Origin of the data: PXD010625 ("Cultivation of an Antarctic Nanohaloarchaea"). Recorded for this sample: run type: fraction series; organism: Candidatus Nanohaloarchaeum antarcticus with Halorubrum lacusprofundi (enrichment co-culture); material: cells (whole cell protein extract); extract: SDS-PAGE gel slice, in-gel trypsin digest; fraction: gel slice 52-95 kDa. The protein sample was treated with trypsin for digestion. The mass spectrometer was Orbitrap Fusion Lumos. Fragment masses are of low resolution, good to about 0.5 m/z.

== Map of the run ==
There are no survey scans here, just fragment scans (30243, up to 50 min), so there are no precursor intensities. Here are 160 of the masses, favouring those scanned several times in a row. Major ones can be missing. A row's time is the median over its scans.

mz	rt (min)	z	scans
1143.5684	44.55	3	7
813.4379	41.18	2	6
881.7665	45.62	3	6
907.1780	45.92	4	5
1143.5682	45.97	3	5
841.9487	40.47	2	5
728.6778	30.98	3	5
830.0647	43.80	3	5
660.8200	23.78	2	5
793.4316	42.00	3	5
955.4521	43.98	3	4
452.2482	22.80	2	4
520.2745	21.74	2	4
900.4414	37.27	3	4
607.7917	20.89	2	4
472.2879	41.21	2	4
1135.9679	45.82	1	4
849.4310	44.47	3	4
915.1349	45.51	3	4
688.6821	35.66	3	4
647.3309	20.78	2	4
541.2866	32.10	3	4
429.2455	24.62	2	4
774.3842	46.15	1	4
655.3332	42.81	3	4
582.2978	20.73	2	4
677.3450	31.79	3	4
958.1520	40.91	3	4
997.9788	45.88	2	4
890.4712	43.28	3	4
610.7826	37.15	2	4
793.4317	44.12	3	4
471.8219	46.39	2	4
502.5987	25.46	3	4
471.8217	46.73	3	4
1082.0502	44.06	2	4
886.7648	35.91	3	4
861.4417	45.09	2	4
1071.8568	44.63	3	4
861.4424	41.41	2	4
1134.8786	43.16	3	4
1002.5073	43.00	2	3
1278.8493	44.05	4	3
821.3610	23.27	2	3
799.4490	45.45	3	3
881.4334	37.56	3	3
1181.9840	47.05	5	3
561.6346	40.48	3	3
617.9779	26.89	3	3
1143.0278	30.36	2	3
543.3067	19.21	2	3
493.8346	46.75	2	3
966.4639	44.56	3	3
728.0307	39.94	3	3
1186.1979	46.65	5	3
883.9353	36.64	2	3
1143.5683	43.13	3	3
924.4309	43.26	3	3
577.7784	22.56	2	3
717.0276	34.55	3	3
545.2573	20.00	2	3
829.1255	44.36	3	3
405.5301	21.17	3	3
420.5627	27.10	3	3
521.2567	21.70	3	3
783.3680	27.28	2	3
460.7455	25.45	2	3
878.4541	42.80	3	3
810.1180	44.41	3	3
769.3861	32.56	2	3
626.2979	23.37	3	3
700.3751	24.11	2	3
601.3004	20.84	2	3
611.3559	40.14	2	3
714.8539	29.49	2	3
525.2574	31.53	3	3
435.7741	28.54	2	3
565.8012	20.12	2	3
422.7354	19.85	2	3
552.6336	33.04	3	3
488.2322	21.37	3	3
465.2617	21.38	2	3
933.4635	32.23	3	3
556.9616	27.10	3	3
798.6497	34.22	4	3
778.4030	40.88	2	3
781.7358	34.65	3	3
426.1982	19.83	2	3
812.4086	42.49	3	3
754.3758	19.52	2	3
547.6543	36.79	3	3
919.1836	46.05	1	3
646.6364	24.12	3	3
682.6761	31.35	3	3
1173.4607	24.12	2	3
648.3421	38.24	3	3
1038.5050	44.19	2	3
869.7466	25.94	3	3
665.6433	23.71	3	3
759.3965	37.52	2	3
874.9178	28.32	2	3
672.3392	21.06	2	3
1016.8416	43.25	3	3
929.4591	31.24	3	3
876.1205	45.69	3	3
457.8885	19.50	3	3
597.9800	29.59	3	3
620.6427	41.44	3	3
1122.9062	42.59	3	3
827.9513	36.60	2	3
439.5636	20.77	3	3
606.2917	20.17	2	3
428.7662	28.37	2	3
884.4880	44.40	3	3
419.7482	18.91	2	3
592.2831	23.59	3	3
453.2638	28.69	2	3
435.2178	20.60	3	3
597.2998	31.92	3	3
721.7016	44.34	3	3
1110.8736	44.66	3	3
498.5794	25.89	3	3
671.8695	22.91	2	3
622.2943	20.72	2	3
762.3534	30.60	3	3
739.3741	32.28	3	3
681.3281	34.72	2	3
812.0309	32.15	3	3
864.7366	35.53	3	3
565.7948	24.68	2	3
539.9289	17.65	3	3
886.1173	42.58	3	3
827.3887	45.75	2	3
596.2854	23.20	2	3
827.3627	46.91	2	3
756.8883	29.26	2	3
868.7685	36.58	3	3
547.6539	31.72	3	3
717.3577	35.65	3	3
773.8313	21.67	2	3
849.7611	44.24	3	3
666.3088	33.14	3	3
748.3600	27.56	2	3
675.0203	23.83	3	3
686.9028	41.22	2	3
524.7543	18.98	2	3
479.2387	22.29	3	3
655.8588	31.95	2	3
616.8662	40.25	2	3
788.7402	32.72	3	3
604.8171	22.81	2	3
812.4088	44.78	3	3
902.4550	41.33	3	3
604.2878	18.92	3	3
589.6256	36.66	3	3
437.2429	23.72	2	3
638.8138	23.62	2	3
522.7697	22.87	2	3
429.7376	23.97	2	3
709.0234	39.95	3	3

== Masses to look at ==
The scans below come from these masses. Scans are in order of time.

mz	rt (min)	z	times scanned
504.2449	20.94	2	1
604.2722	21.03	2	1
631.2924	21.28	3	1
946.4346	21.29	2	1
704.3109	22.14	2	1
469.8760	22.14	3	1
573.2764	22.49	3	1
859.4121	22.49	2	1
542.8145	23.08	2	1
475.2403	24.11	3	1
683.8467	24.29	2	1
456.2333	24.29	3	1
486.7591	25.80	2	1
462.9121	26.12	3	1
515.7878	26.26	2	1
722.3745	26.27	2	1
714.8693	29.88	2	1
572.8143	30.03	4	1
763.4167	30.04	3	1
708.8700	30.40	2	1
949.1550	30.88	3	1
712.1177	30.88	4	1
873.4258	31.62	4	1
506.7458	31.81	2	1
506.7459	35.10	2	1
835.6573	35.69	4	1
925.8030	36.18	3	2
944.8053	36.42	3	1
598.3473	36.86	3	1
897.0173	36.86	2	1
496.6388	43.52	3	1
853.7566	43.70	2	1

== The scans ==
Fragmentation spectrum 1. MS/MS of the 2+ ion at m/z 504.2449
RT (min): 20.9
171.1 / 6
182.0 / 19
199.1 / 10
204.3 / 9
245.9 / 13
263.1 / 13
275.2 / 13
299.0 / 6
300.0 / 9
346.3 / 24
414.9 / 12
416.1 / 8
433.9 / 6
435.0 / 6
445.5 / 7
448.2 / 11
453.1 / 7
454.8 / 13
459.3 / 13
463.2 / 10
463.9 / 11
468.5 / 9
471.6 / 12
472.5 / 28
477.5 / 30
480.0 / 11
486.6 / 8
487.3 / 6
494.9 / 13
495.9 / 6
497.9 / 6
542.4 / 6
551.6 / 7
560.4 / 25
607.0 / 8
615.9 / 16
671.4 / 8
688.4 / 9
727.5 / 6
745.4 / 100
Labelled peaks:
204.3,y2
263.1,b2
275.2,y3
346.3,y4
448.2,b4
459.3,y5
542.4,y6-H2O
560.4,y6
671.4,y7-NH3
688.4,y7
727.5,y8-H2O
745.4,y8
Rank 1: DM(+15.99)GQTIAAGK (0.99)

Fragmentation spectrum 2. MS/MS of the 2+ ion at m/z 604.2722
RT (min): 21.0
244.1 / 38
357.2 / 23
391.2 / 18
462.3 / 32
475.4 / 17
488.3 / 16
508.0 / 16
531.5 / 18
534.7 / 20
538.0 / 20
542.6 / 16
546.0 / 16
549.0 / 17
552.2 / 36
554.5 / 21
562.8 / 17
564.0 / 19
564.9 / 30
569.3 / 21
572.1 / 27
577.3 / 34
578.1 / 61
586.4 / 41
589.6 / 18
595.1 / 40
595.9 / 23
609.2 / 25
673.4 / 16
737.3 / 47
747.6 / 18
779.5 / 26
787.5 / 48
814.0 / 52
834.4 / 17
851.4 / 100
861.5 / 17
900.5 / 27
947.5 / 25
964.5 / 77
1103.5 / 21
Labelled peaks:
244.1,b2
357.2,b3
391.2,y3
462.3,y4
595.1,precursor-H2O(2+)
609.2,y5
737.3,y6
834.4,y7-NH3
851.4,y7
947.5,y8-NH3
964.5,y8
Rank 1: NELNQM(+15.99)ASER (0.99)

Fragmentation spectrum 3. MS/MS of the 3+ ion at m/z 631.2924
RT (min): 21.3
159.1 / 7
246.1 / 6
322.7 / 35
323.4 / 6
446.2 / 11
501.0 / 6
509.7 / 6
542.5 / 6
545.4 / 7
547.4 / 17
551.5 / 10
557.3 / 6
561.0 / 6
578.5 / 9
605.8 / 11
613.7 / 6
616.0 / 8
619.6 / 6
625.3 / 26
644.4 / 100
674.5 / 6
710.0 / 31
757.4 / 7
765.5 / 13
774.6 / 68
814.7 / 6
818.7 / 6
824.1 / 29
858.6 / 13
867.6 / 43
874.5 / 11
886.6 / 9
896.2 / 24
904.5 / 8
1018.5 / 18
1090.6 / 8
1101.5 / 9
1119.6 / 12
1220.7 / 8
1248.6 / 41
Labelled peaks:
159.1,b2
246.1,b3
322.7,y6(2+)
446.2,y4
501.0,b10-H2O(2+)
509.7,b10(2+)
547.4,y5
551.5,b11-H2O(2+)
616.0,b12-H2O(2+)
644.4,y6
710.0,y13(2+)
765.5,y14-H2O(2+)
774.6,y14(2+)
824.1,y15(2+)
858.6,y16-H2O(2+)
867.6,y16(2+)
874.5,y8
896.2,y17(2+)
1018.5,b10
1090.6,y10
1101.5,b11-H2O
1119.6,b11
1248.6,b12
Rank 1: TGSVEGRDTDTEPTAAER (0.99)

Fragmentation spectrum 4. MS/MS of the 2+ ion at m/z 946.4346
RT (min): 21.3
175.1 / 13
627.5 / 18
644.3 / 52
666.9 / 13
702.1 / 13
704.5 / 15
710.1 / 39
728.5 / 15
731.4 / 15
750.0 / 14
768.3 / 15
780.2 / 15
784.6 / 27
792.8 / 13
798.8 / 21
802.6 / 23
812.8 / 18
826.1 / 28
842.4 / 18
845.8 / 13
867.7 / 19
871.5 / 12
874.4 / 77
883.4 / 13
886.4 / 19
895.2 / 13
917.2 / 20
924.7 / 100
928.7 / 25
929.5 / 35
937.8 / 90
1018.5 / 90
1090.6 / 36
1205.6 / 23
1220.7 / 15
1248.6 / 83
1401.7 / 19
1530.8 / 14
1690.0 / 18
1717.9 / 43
Same neutral mass as scan 3, at another charge and at about the same time. Recurring here: scan 3's b10, b12, y6, y8, y10, y13(2+) and y16(2+).
Labelled peaks:
175.1,y1
627.5,y6-NH3
644.3,y6
710.1,y13(2+)
802.6,b8
867.7,y16(2+)
874.4,y8
886.4,b9-NH3
937.8,precursor-H2O(2+)
1018.5,b10
1090.6,y10
1205.6,y11
1248.6,b12
1401.7,y13-NH3
1530.8,y14-NH3
1717.9,b17
Rank 1: TGSVEGRDTDTEPTAAER (0.90)

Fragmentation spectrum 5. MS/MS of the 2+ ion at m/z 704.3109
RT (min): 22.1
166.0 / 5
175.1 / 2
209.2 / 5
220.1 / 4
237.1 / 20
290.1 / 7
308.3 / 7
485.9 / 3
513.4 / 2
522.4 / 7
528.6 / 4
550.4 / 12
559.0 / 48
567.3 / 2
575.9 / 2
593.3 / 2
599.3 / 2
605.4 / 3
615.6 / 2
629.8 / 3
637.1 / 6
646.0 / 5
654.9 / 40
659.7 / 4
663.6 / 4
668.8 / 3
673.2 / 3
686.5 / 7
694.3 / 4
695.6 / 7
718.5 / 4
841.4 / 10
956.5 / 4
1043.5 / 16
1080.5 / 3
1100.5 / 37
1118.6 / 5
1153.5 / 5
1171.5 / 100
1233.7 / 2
Labelled peaks:
175.1,y1
209.2,a2
220.1,b2-NH3
237.1,b2
308.3,b3
522.4,y9(2+)
567.3,b6
593.3,y5
654.9,y12(2+)
694.3,y6
695.6,precursor-H2O(2+)
841.4,y7
956.5,y8
1043.5,y9
1100.5,y10
1118.6,b11
1153.5,y11-H2O
1171.5,y11
1233.7,b12
Rank 1: VHAGSDFTTSDDR (0.99)

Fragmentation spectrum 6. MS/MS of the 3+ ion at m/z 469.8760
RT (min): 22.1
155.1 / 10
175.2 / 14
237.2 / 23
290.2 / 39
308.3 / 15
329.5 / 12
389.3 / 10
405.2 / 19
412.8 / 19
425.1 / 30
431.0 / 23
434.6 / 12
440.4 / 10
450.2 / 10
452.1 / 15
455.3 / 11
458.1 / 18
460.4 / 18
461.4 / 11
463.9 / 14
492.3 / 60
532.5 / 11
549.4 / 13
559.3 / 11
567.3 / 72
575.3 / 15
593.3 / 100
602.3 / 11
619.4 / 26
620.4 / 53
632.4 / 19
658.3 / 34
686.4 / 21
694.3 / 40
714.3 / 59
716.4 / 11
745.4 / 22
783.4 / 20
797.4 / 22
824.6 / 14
Same neutral mass as scan 5, in a different charge state and at about the same time. Shared peaks include that scan's b2, b3, b6, y1, y5 and y6.
Labelled peaks:
175.2,y1
237.2,b2
290.2,y2
308.3,b3
405.2,y3
452.1,b5
463.9,precursor-H2O(3+)
492.3,y4
567.3,b6
575.3,y5-H2O
593.3,y5
694.3,y6
714.3,b7
797.4,b8-H2O
Rank 1: VHAGSDFTTSDDR (0.99)

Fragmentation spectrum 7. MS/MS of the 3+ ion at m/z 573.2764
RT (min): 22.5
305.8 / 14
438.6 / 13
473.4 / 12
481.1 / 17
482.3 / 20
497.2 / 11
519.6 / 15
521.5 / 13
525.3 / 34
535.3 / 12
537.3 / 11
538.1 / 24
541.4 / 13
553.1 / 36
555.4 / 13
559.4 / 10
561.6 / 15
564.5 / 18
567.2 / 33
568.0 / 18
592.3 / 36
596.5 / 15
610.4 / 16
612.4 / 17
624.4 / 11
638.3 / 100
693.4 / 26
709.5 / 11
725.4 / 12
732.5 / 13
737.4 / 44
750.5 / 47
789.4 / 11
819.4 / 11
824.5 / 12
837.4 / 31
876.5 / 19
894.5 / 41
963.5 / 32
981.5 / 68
Labelled peaks:
482.3,y11-H2O(2+)
525.3,b6
535.3,y5
592.3,y6
638.3,b7
693.4,y7
709.5,a8
737.4,b8
750.5,y8
819.4,y9-H2O
824.5,b9
837.4,y9
876.5,y10-H2O
894.5,y10
981.5,y11
Rank 1: MGHAGAIVSGSGTGTAESK (0.99)

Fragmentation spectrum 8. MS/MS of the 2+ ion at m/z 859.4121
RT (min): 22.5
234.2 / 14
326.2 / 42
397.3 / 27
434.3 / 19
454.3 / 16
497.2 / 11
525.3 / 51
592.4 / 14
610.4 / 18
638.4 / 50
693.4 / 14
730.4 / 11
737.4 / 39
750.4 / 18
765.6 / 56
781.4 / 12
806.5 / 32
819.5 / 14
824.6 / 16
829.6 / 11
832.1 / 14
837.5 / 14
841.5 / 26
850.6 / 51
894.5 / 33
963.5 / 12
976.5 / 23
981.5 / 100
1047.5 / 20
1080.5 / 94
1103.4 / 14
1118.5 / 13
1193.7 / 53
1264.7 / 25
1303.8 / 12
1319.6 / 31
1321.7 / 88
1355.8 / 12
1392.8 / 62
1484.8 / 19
The same neutral mass as scan 7, in a different charge state and at about the same time. The peaks in common include that scan's b8, b9, y6, y7, y8, y9, y10 and y11.
Labelled peaks:
234.2,y2
326.2,b3
397.3,b4
434.3,y4
454.3,b5
497.2,a6
525.3,b6
592.4,y6
610.4,a7
638.4,b7
693.4,y7
737.4,b8
750.4,y8
765.6,y17(2+)
806.5,b9-H2O
819.5,y9-H2O
824.6,b9
837.5,y9
850.6,precursor-H2O(2+)
894.5,y10
963.5,y11-H2O
981.5,y11
1080.5,y12
1193.7,y13
1264.7,y14
1303.8,y15-H2O
1321.7,y15
1355.8,b16
1392.8,y16
1484.8,b17
Rank 1: MGHAGAIVSGSGTGTAESK (0.99)

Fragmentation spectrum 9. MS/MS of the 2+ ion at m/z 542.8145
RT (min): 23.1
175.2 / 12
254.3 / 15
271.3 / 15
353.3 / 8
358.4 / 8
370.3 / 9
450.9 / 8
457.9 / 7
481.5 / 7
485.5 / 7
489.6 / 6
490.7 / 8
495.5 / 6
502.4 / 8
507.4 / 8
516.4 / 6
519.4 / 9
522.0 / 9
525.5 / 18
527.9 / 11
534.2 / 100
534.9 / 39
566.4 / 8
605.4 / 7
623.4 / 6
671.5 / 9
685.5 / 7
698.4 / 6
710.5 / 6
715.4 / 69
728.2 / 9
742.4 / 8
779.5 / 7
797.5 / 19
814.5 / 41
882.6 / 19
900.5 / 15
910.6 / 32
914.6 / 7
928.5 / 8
Labelled peaks:
175.2,y1
254.3,b2-NH3
271.3,b2
353.3,b3-NH3
370.3,b3
502.4,y5-NH3
519.4,y5
534.2,precursor-H2O(2+)
566.4,b5
605.4,b6-H2O
623.4,b6
698.4,y7-NH3
710.5,b7
715.4,y7
779.5,b8-H2O
797.5,b8
814.5,y8
882.6,a9
910.6,b9
Rank 1: NRVPVGSSLR (0.99)

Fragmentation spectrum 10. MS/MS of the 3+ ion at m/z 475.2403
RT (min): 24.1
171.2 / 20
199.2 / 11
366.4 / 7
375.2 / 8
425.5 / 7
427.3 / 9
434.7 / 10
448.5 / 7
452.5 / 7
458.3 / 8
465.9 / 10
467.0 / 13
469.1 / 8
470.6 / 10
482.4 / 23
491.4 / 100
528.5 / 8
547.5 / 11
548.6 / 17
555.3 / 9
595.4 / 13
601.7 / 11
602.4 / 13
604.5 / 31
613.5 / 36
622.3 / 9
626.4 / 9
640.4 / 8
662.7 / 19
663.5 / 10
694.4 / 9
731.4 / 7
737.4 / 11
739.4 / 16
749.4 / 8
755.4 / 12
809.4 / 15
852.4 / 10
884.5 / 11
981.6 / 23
Labelled peaks:
171.2,a2
199.2,b2
366.4,y9(3+)
427.3,y3
482.4,y8-H2O(2+)
491.4,y8(2+)
555.3,y4
604.5,y10-H2O(2+)
613.5,y10(2+)
626.4,y5
737.4,y6-H2O
755.4,y6
884.5,y7
981.6,y8
Rank 1: VVEDPEEAKH(+57.02)TI (0.70)

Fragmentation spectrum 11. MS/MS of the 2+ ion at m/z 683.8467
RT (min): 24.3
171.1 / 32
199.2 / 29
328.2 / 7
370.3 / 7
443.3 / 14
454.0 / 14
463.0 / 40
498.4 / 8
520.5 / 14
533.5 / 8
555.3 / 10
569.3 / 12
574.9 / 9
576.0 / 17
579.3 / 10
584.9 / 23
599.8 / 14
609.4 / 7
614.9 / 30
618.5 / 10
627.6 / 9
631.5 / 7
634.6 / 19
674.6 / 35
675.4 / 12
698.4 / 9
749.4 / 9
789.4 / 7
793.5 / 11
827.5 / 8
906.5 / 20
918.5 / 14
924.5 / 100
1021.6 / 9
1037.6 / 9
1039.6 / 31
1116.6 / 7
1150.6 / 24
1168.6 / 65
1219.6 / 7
Labelled peaks:
171.1,a2
199.2,b2
328.2,b3
370.3,y3
443.3,b4
454.0,y8-H2O(2+)
463.0,y8(2+)
498.4,y4
520.5,y9(2+)
569.3,y5
576.0,y10-H2O(2+)
584.9,y10(2+)
609.4,b11-H2O(2+)
618.5,b11(2+)
634.6,y11(2+)
674.6,precursor-H2O(2+)
698.4,y6
827.5,y7
906.5,y8-H2O
924.5,y8
1021.6,y9-H2O
1039.6,y9
1116.6,b10-H2O
1150.6,y10-H2O
1168.6,y10
Rank 1: VVEDPEEAKHTI (0.99)

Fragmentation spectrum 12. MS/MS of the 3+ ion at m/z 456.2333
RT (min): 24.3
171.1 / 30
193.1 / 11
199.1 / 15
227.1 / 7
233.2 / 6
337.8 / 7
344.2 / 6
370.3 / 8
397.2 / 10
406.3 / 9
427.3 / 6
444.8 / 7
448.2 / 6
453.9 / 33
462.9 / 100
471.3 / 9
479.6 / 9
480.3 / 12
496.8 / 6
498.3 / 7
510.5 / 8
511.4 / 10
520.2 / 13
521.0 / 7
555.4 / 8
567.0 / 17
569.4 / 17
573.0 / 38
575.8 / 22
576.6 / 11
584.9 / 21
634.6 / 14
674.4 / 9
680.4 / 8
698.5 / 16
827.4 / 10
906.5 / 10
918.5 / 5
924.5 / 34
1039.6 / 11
Same neutral mass as scan 11, at another charge and at about the same time. The peaks in common include scan 11's y6, y7, y8, y8(2+), y9, y9(2+), y10(2+) and y11(2+).
Labelled peaks:
171.1,a2
199.1,b2
233.2,y2
370.3,y3
453.9,y8-H2O(2+)
462.9,y8(2+)
480.3,y4-H2O
498.3,y4
511.4,y9-H2O(2+)
520.2,y9(2+)
569.4,y5
575.8,y10-H2O(2+)
584.9,y10(2+)
634.6,y11(2+)
680.4,y6-H2O
698.5,y6
827.4,y7
906.5,y8-H2O
924.5,y8
1039.6,y9
Rank 1: VVEDPEEAKHTI (0.99)

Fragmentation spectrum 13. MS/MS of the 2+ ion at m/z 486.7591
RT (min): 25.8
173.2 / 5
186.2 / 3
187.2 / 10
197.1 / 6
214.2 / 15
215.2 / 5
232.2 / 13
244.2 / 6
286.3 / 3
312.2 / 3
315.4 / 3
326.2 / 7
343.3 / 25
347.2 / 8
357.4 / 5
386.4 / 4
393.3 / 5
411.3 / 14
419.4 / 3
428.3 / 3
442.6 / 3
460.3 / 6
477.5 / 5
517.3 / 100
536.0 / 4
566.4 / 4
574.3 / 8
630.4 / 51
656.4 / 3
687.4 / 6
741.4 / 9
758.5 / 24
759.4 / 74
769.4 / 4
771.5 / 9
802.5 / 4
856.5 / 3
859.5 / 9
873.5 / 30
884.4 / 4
Labelled peaks:
186.2,a2
197.1,b2-NH3
214.2,b2
232.2,y2
326.2,b3-NH3
343.3,b3
347.2,y3
460.3,y4
517.3,y5
630.4,y6
741.4,b7
759.4,y7
856.5,y8-NH3
873.5,y8
Rank 1: VNEIGIDGR (0.99)

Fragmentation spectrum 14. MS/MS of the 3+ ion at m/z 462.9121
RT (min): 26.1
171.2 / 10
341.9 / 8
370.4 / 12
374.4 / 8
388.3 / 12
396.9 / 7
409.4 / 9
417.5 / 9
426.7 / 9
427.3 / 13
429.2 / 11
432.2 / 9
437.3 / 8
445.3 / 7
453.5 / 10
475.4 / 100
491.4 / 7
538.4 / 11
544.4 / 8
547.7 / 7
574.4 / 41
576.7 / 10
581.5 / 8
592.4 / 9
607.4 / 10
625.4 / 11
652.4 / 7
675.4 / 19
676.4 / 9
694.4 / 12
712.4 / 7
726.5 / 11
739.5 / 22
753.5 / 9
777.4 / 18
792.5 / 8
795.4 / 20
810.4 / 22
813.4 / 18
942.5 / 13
Labelled peaks:
171.2,a2
370.4,y3-H2O
388.3,y3
409.4,b4
475.4,y4
491.4,b10-H2O(2+)
538.4,b5
574.4,y5
625.4,b6
675.4,y6
676.4,y6 13C
694.4,b7-H2O
712.4,b7
795.4,b8-H2O
813.4,b8
Rank 1: TPPIESSTVSNVR (0.99)

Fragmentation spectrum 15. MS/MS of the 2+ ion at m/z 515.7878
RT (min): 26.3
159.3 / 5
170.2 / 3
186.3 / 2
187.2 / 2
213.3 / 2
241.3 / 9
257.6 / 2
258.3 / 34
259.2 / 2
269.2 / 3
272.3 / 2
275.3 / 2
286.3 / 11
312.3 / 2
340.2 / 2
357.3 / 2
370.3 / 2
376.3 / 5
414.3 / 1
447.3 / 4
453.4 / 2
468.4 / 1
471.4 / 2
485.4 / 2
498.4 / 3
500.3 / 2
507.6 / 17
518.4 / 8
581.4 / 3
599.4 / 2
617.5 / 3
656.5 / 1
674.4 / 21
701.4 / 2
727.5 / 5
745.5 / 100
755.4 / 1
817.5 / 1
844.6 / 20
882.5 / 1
Labelled peaks:
258.3,a2
269.2,b2-NH3
275.3,y2
286.3,b2
340.2,b3-NH3
357.3,b3
376.3,y3
414.3,b4
447.3,y4
507.6,precursor-NH3(2+)
518.4,y5
599.4,y6-H2O
617.5,y6
674.4,y7
727.5,y8-H2O
745.5,y8
844.6,y9
Rank 1: WVAGVAATQK (0.99)

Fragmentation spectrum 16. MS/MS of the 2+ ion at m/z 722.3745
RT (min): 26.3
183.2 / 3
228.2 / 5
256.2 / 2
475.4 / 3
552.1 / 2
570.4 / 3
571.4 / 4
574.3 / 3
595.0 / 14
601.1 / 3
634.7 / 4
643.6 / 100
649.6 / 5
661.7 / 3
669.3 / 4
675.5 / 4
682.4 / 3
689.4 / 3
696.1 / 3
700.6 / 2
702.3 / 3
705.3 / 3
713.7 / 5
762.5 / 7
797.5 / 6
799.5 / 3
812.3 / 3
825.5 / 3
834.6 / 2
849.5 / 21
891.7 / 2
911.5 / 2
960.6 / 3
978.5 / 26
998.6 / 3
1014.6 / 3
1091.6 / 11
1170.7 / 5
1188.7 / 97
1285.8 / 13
Compared with scan 14, the neutral mass is about 57.02 Da heavier. The peaks in common include scan 14's y4, y5 and y6. Moved by the same mass: that scan's b6 to 682.4.
Labelled peaks:
228.2,a2
256.2,b2
475.4,y4
574.3,y5
595.0,y11(2+)
643.6,y12(2+)
675.5,y6
682.4,b6
713.7,precursor-H2O(2+)
762.5,y7
849.5,y8
960.6,y9-H2O
978.5,y9
1091.6,y10
1188.7,y11
1285.8,y12
Rank 1: (+57.02)-TPPIESSTVSNVR (0.85)

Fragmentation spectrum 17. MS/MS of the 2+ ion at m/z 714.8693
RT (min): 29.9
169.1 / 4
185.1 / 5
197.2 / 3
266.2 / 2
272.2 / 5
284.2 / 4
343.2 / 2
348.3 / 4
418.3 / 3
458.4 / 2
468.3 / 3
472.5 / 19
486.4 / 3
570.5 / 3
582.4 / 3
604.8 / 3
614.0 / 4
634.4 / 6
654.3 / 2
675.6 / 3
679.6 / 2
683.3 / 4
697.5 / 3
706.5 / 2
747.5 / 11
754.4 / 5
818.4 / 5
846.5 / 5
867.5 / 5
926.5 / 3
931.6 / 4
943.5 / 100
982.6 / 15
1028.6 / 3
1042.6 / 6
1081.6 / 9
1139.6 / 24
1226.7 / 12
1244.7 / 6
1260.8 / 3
Labelled peaks:
185.1,b2-H2O
272.2,b3-H2O
418.3,y3
458.4,a5
468.3,b5-H2O
472.5,y8(2+)
486.4,b5
570.5,y10(2+)
614.0,y11(2+)
634.4,y5
747.5,y6
846.5,y7
926.5,y8-NH3
943.5,y8
1042.6,y9
1139.6,y10
1226.7,y11
Rank 1: TTSPVPVLTDNER (0.99)

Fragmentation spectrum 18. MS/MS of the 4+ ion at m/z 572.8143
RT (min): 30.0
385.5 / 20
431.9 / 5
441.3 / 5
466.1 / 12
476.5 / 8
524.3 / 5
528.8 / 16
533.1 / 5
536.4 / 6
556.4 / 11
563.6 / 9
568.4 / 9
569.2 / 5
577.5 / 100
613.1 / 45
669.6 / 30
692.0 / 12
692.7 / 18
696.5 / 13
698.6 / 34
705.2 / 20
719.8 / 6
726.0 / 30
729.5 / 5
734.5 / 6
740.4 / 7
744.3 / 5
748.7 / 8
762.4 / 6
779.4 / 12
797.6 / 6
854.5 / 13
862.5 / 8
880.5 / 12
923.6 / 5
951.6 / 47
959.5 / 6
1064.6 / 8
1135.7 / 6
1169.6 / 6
Labelled peaks:
385.5,y10(3+)
476.5,b9(2+)
528.8,y9(2+)
533.1,b10(2+)
577.5,y10(2+)
613.1,y11(2+)
669.6,y12(2+)
692.0,b14-H2O(2+) or y19(3+)
696.5,b6
705.2,y13(2+)
726.0,y20(3+)
748.7,y14(2+)
779.4,b15(2+)
854.5,y16(2+)
862.5,b8-H2O
880.5,b8
923.6,a9
951.6,b9
959.5,y8
1064.6,b10
1135.7,b11
Rank 1: ITIRPDPSALAPPARAEEEVR (0.99)

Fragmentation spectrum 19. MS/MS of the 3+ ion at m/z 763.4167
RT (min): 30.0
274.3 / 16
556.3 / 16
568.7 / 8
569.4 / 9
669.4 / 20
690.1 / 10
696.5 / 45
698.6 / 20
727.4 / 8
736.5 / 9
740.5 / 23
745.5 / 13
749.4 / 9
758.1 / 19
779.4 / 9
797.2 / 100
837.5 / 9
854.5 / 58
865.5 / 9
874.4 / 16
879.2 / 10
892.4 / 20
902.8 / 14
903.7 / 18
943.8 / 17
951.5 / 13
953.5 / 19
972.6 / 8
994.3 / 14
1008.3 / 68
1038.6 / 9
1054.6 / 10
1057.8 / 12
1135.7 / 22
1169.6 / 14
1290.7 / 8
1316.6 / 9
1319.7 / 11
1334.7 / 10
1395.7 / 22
Same neutral mass as scan 18, in a different charge state and at about the same time. Recurring here: that scan's b6, b9, b11, b15(2+), y12(2+) and y16(2+).
Labelled peaks:
274.3,y2
568.7,b11(2+) or y10-H2O(2+)
669.4,y12(2+)
696.5,b6
779.4,b15(2+)
797.2,y15(2+)
854.5,y16(2+)
879.2,b17(2+)
902.8,y17(2+)
943.8,b18(2+)
951.5,b9
1008.3,b19(2+)
1038.6,y9-H2O
1057.8,b20(2+)
1135.7,b11
Rank 1: ITIRPDPSALAPPARAEEEVR (0.99)

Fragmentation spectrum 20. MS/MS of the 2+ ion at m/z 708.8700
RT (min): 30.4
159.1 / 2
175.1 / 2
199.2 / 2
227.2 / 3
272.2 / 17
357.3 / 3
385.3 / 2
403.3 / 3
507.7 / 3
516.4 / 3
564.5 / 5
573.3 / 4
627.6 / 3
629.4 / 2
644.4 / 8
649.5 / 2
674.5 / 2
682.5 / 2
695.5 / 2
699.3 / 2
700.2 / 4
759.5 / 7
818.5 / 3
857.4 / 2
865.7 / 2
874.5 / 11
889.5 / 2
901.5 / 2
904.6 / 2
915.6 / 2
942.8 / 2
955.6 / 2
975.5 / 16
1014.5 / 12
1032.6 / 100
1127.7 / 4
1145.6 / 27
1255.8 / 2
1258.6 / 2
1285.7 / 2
Labelled peaks:
175.1,y1
272.2,b3
357.3,a4
403.3,y3
516.4,y4
564.5,y10-H2O(2+)
573.3,y10(2+)
644.4,y5
759.5,y6
857.4,y7-NH3
874.5,y7
901.5,b9
975.5,y8
1014.5,b10
1032.6,y9
1127.7,y10-H2O
1145.6,y10
Rank 1: TGLIGTDDQIVER (0.99)

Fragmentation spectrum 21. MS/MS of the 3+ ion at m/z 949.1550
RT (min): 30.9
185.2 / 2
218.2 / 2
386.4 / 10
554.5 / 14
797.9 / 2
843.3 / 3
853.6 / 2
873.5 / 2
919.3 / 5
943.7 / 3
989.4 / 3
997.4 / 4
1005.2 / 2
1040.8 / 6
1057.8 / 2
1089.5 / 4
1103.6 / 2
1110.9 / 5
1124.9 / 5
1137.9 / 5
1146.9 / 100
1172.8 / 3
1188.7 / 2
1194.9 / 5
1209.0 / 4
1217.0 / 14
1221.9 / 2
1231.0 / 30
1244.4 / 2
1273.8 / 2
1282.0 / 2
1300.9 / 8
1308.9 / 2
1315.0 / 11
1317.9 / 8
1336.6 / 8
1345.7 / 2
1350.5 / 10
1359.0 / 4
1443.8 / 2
Labelled peaks:
185.2,a2
218.2,y2
386.4,y4
554.5,y6
853.6,y9
919.3,b17(2+)
997.4,b18(2+)
1089.5,b20(2+)
1137.9,b21-H2O(2+)
1146.9,b21(2+)
1172.8,y11
1188.7,b11
1221.9,b23-H2O(2+)
1231.0,b23(2+)
1282.0,y24(2+)
1315.0,b25(2+)
1350.5,b26(2+)
1443.8,y14
Rank 1: LVAGDFEREGNLTTGIYRPSDPAPAAK (0.99)

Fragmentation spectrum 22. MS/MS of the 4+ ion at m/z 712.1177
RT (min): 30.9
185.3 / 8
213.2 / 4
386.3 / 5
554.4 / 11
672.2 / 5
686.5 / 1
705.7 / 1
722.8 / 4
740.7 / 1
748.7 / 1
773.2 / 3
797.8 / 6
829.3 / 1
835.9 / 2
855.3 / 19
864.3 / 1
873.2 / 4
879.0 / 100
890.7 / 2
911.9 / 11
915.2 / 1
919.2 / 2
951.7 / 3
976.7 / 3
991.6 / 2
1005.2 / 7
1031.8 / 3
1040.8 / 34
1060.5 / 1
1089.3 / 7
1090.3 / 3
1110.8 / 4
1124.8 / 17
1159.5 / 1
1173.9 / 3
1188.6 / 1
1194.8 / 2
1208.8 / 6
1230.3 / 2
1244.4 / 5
Same neutral mass as scan 21, at another charge and at about the same time. Recurring here: scan 21's b11, b17(2+), b20(2+), y4 and y6.
Labelled peaks:
185.3,a2
213.2,b2
386.3,y4
554.4,y6
672.2,y13(2+)
722.8,y14(2+)
773.2,y15(2+)
835.9,y23(3+)
911.9,y26(3+)
919.2,b17(2+)
1089.3,b20(2+)
1188.6,b11
Rank 1: LVAGDFEREGNLTTGIYRPSDPAPAAK (0.99)

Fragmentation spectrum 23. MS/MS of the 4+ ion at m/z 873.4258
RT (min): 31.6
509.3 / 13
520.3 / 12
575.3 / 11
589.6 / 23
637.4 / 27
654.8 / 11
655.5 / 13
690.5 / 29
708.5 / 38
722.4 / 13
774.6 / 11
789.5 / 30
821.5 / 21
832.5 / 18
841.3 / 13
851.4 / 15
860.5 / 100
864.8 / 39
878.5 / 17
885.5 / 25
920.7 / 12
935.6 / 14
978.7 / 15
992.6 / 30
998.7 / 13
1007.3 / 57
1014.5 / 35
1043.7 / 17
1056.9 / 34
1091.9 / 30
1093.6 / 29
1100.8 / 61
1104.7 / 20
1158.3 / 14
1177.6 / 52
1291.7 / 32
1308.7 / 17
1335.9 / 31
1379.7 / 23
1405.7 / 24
Labelled peaks:
509.3,y5
589.6,b11(2+)
637.4,y7
654.8,b12(2+)
690.5,b13(2+) or b6
708.5,y8
789.5,b7
821.5,y9
860.5,b8
878.5,y10
885.5,y20(2+)
935.6,y11
978.7,y22(2+)
992.6,y12
1007.3,y23(2+)
1014.5,b10
1043.7,b21(2+)
1056.9,y24(2+)
1093.6,y13
1100.8,b22(2+)
1177.6,b11
1291.7,y15
1308.7,b12
1335.9,b28(2+)
1379.7,b13
1405.7,y16
Rank 1: RPYDSAVAPGYMAVGDAAGHVNPTTGGGIAGAAYAGK (0.99)

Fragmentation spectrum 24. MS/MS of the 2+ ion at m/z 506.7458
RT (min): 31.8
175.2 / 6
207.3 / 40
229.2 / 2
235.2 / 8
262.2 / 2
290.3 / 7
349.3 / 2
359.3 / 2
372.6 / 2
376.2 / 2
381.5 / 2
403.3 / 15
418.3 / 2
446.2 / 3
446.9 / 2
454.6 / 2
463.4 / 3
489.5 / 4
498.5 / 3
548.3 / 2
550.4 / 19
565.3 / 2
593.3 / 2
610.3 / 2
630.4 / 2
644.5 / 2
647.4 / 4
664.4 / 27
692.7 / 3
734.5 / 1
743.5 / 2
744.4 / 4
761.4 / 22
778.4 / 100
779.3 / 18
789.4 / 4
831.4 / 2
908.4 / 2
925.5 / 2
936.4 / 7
Labelled peaks:
175.2,y1
207.3,a2
235.2,b2
290.3,y2
349.3,b3
403.3,y3
446.2,b4-NH3
550.4,y4
593.3,b5-NH3
610.3,b5
647.4,y5-NH3
664.4,y5
761.4,y6-NH3
778.4,y6
779.3,y6 13C
908.4,y7-NH3
925.5,y7
Rank 1: SFNNFLDR (0.99)

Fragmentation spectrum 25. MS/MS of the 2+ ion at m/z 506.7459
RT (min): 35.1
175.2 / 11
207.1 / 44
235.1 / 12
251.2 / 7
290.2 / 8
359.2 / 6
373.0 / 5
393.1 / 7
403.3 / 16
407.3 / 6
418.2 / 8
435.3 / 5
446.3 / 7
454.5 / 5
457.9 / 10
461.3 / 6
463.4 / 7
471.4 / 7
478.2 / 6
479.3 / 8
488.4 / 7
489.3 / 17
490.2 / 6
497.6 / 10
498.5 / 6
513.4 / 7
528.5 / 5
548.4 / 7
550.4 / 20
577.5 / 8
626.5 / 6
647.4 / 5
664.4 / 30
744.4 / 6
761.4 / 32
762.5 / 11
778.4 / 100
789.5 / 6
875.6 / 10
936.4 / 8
The same precursor as scan 24, but 3 min later. The peaks in common include scan 24's b2, y1, y2, y3, y4, y5 and y6.
Labelled peaks:
175.2,y1
207.1,a2
235.1,b2
290.2,y2
403.3,y3
435.3,a4
446.3,b4-NH3
497.6,precursor-H2O(2+)
550.4,y4
647.4,y5-NH3
664.4,y5
761.4,y6-NH3
762.5,y6-NH3 13C
778.4,y6
Rank 1: SFNNFLDR (0.99)

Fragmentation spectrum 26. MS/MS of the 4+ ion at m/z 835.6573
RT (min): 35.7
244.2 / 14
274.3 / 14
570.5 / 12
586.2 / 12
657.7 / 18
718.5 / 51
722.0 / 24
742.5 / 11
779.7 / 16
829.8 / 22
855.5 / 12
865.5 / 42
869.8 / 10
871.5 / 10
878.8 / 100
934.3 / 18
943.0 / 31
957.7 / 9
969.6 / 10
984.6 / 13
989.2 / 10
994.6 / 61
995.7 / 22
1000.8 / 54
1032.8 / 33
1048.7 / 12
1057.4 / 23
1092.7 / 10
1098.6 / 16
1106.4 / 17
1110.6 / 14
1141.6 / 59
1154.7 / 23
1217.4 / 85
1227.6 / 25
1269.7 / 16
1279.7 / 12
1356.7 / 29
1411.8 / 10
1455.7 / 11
Labelled peaks:
244.2,b2
274.3,y2
586.2,b5 or y15(3+)
657.7,y11(2+)
722.0,y12(2+)
742.5,b6
779.7,y13(2+)
855.5,b7
869.8,y15-H2O(2+)
878.8,y15(2+)
934.3,y16-H2O(2+)
943.0,y16(2+)
957.7,y8
969.6,b8
1000.8,y17(2+)
1057.4,y18(2+)
1098.6,b9
1110.6,y10-NH3
1227.6,b10
1455.7,b12
Rank 1: DQINDRINEELDEPTDEWGIRVEAVEVR (0.99)

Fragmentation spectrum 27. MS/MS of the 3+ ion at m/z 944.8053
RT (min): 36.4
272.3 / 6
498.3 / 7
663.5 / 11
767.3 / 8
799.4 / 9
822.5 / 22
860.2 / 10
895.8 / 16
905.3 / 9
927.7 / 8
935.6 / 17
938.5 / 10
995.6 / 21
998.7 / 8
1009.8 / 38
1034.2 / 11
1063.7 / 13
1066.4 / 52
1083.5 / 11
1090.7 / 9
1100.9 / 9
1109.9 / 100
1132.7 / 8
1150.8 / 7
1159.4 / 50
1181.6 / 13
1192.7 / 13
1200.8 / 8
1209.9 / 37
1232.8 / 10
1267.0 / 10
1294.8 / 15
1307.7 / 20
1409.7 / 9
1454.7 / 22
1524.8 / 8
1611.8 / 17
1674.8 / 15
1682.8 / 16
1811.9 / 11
Labelled peaks: no assignments
Rank 1: no peptide assigned

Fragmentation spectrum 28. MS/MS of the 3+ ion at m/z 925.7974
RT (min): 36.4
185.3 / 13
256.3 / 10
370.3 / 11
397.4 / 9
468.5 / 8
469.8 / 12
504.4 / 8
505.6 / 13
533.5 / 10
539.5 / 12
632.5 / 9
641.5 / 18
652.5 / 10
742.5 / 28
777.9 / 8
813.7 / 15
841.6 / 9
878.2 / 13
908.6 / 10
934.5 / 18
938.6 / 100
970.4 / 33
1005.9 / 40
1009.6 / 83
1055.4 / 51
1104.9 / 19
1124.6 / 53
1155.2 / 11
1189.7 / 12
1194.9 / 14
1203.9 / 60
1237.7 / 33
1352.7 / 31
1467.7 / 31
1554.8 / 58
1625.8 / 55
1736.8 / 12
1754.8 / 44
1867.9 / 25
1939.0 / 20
Labelled peaks:
185.3,b2
256.3,b3
370.3,b4
469.8,y8(2+)
504.4,y4
505.6,y9(2+)
641.5,y5
742.5,y6
777.9,y14(2+)
813.7,y15(2+)
841.6,y7
878.2,y16(2+)
908.6,b10
934.5,y17(2+)
938.6,y8
970.4,y18(2+)
1005.9,y19(2+)
1009.6,y9
1055.4,y20(2+)
1104.9,y21(2+)
1124.6,y10
1155.2,y22(2+)
1194.9,y23-H2O(2+)
1203.9,y23(2+)
1237.7,y11
1352.7,y12
1467.7,y13
1554.8,y14
1625.8,y15
1736.8,y16-H2O
1754.8,y16
1867.9,y17
1939.0,y18
Rank 1: IAANPTVVAALEASDDLDAPVTHEEAR (0.99)

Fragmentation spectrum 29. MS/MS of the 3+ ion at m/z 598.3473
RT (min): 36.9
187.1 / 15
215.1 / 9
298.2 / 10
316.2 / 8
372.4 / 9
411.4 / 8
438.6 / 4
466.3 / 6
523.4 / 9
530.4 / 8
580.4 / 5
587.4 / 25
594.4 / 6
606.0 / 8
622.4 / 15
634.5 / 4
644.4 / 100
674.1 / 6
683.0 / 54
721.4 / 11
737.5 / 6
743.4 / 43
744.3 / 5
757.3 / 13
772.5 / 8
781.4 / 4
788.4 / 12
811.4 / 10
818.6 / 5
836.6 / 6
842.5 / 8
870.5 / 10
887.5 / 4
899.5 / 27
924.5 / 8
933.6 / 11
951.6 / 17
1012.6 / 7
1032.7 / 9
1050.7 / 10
Labelled peaks:
187.1,a2
215.1,b2 or y2-NH3
298.2,b3-H2O
316.2,b3
372.4,y8(2+)
411.4,b4-H2O
530.4,y5
587.4,y6
606.0,y13(2+)
634.5,y14(2+)
644.4,y7
674.1,y15-H2O(2+)
683.0,y15(2+)
743.4,y8
744.3,y8 13C
772.5,b17-H2O(2+)
842.5,y9
899.5,y10
933.6,b10-H2O
951.6,b10
1012.6,y11
1032.7,b11-H2O
1050.7,b11
Rank 1: TITLPGPTLGVVGGGQLGR (0.99)

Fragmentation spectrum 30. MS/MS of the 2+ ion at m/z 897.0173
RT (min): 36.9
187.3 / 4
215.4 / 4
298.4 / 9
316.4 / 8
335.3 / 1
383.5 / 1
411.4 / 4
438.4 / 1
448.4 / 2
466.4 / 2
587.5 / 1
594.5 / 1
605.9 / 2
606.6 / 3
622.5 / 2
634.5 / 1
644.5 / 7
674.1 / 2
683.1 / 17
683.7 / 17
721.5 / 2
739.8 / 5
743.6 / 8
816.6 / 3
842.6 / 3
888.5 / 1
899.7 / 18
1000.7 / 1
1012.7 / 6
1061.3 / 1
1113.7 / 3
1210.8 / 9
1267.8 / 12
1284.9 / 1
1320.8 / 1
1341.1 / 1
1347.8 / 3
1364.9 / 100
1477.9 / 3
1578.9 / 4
Same neutral mass as scan 29, at another charge and at about the same time. Shared peaks include that scan's y6, y7, y8, y9, y10, y11, y13(2+) and y15(2+).
Labelled peaks:
187.3,a2
215.4,b2
298.4,b3-H2O
316.4,b3
411.4,b4-H2O
587.5,y6
605.9,y13(2+)
644.5,y7
674.1,y15-H2O(2+)
683.1,y15(2+)
739.8,y16(2+)
743.6,y8
842.6,y9
899.7,y10
1012.7,y11
1113.7,y12
1210.8,y13
1267.8,y14
1320.8,b15
1347.8,y15-NH3
1364.9,y15
1477.9,y16
1578.9,y17
Rank 1: TITLPGPTLGVVGGGQLGR (0.99)

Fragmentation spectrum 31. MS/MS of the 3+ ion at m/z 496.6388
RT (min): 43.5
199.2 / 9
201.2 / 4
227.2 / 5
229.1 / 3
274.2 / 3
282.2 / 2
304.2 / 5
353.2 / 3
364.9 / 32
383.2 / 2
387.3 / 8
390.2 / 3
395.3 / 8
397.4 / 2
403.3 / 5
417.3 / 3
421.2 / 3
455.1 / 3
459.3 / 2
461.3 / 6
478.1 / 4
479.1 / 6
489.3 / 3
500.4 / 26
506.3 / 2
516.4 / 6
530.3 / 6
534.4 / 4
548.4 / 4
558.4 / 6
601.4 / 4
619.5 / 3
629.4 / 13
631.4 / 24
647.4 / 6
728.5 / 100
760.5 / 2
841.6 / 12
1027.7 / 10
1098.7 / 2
Labelled peaks:
199.2,a2
227.2,b2
274.2,y2
364.9,y6(2+)
387.3,y3
390.2,b3
461.3,b4
500.4,y4
530.3,b5-H2O
548.4,b5
629.4,b6-H2O
631.4,y5
647.4,b6
728.5,y6
760.5,b7
841.6,y7
1027.7,y9
1098.7,y10
Rank 1: LIYASVLPMILVR (0.99)

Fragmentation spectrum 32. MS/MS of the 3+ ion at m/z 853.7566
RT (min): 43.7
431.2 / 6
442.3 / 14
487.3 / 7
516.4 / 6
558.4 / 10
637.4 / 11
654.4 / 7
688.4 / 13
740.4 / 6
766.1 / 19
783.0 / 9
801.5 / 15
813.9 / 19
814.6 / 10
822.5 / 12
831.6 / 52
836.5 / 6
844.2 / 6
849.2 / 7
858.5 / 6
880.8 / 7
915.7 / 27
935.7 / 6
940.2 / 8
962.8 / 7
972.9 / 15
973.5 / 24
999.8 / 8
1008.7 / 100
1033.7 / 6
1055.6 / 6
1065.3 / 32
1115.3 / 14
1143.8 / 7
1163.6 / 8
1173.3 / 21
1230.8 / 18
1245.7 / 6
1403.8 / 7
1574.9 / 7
Labelled peaks:
431.2,b4
442.3,y4
516.4,a5
637.4,y6-NH3
654.4,y6
766.1,y13(2+)
801.5,b8
814.6,y14-H2O(2+)
915.7,y16(2+)
972.9,y17(2+)
1008.7,y18(2+)
1065.3,y19(2+)
1173.3,y21(2+)
1230.8,y22(2+)
1574.9,b14
Rank 1: VDDTIADAIDFLRETTEPDGLPR (0.99)

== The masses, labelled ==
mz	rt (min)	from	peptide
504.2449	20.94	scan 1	DM(+15.99)GQTIAAGK
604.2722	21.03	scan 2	NELNQM(+15.99)ASER
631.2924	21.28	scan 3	TGSVEGRDTDTEPTAAER
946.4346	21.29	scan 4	TGSVEGRDTDTEPTAAER
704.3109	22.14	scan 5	VHAGSDFTTSDDR
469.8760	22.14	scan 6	VHAGSDFTTSDDR
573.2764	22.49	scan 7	MGHAGAIVSGSGTGTAESK
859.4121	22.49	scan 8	MGHAGAIVSGSGTGTAESK
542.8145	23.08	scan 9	NRVPVGSSLR
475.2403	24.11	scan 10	VVEDPEEAKH(+57.02)TI (uncertain)
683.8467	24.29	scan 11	VVEDPEEAKHTI
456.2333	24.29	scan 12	VVEDPEEAKHTI
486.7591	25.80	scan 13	VNEIGIDGR
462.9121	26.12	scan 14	TPPIESSTVSNVR
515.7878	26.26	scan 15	WVAGVAATQK
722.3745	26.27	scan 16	(+57.02)-TPPIESSTVSNVR
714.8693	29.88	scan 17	TTSPVPVLTDNER
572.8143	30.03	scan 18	ITIRPDPSALAPPARAEEEVR
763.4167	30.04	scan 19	ITIRPDPSALAPPARAEEEVR
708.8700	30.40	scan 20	TGLIGTDDQIVER
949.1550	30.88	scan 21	LVAGDFEREGNLTTGIYRPSDPAPAAK
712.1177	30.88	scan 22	LVAGDFEREGNLTTGIYRPSDPAPAAK
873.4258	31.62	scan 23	RPYDSAVAPGYMAVGDAAGHVNPTTGGGIAGAAYAGK
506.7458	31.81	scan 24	SFNNFLDR
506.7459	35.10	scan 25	SFNNFLDR
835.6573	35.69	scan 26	DQINDRINEELDEPTDEWGIRVEAVEVR
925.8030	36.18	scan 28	IAANPTVVAALEASDDLDAPVTHEEAR
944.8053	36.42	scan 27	unknown
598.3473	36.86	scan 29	TITLPGPTLGVVGGGQLGR
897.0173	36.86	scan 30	TITLPGPTLGVVGGGQLGR
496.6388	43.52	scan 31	LIYASVLPMILVR
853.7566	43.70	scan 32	VDDTIADAIDFLRETTEPDGLPR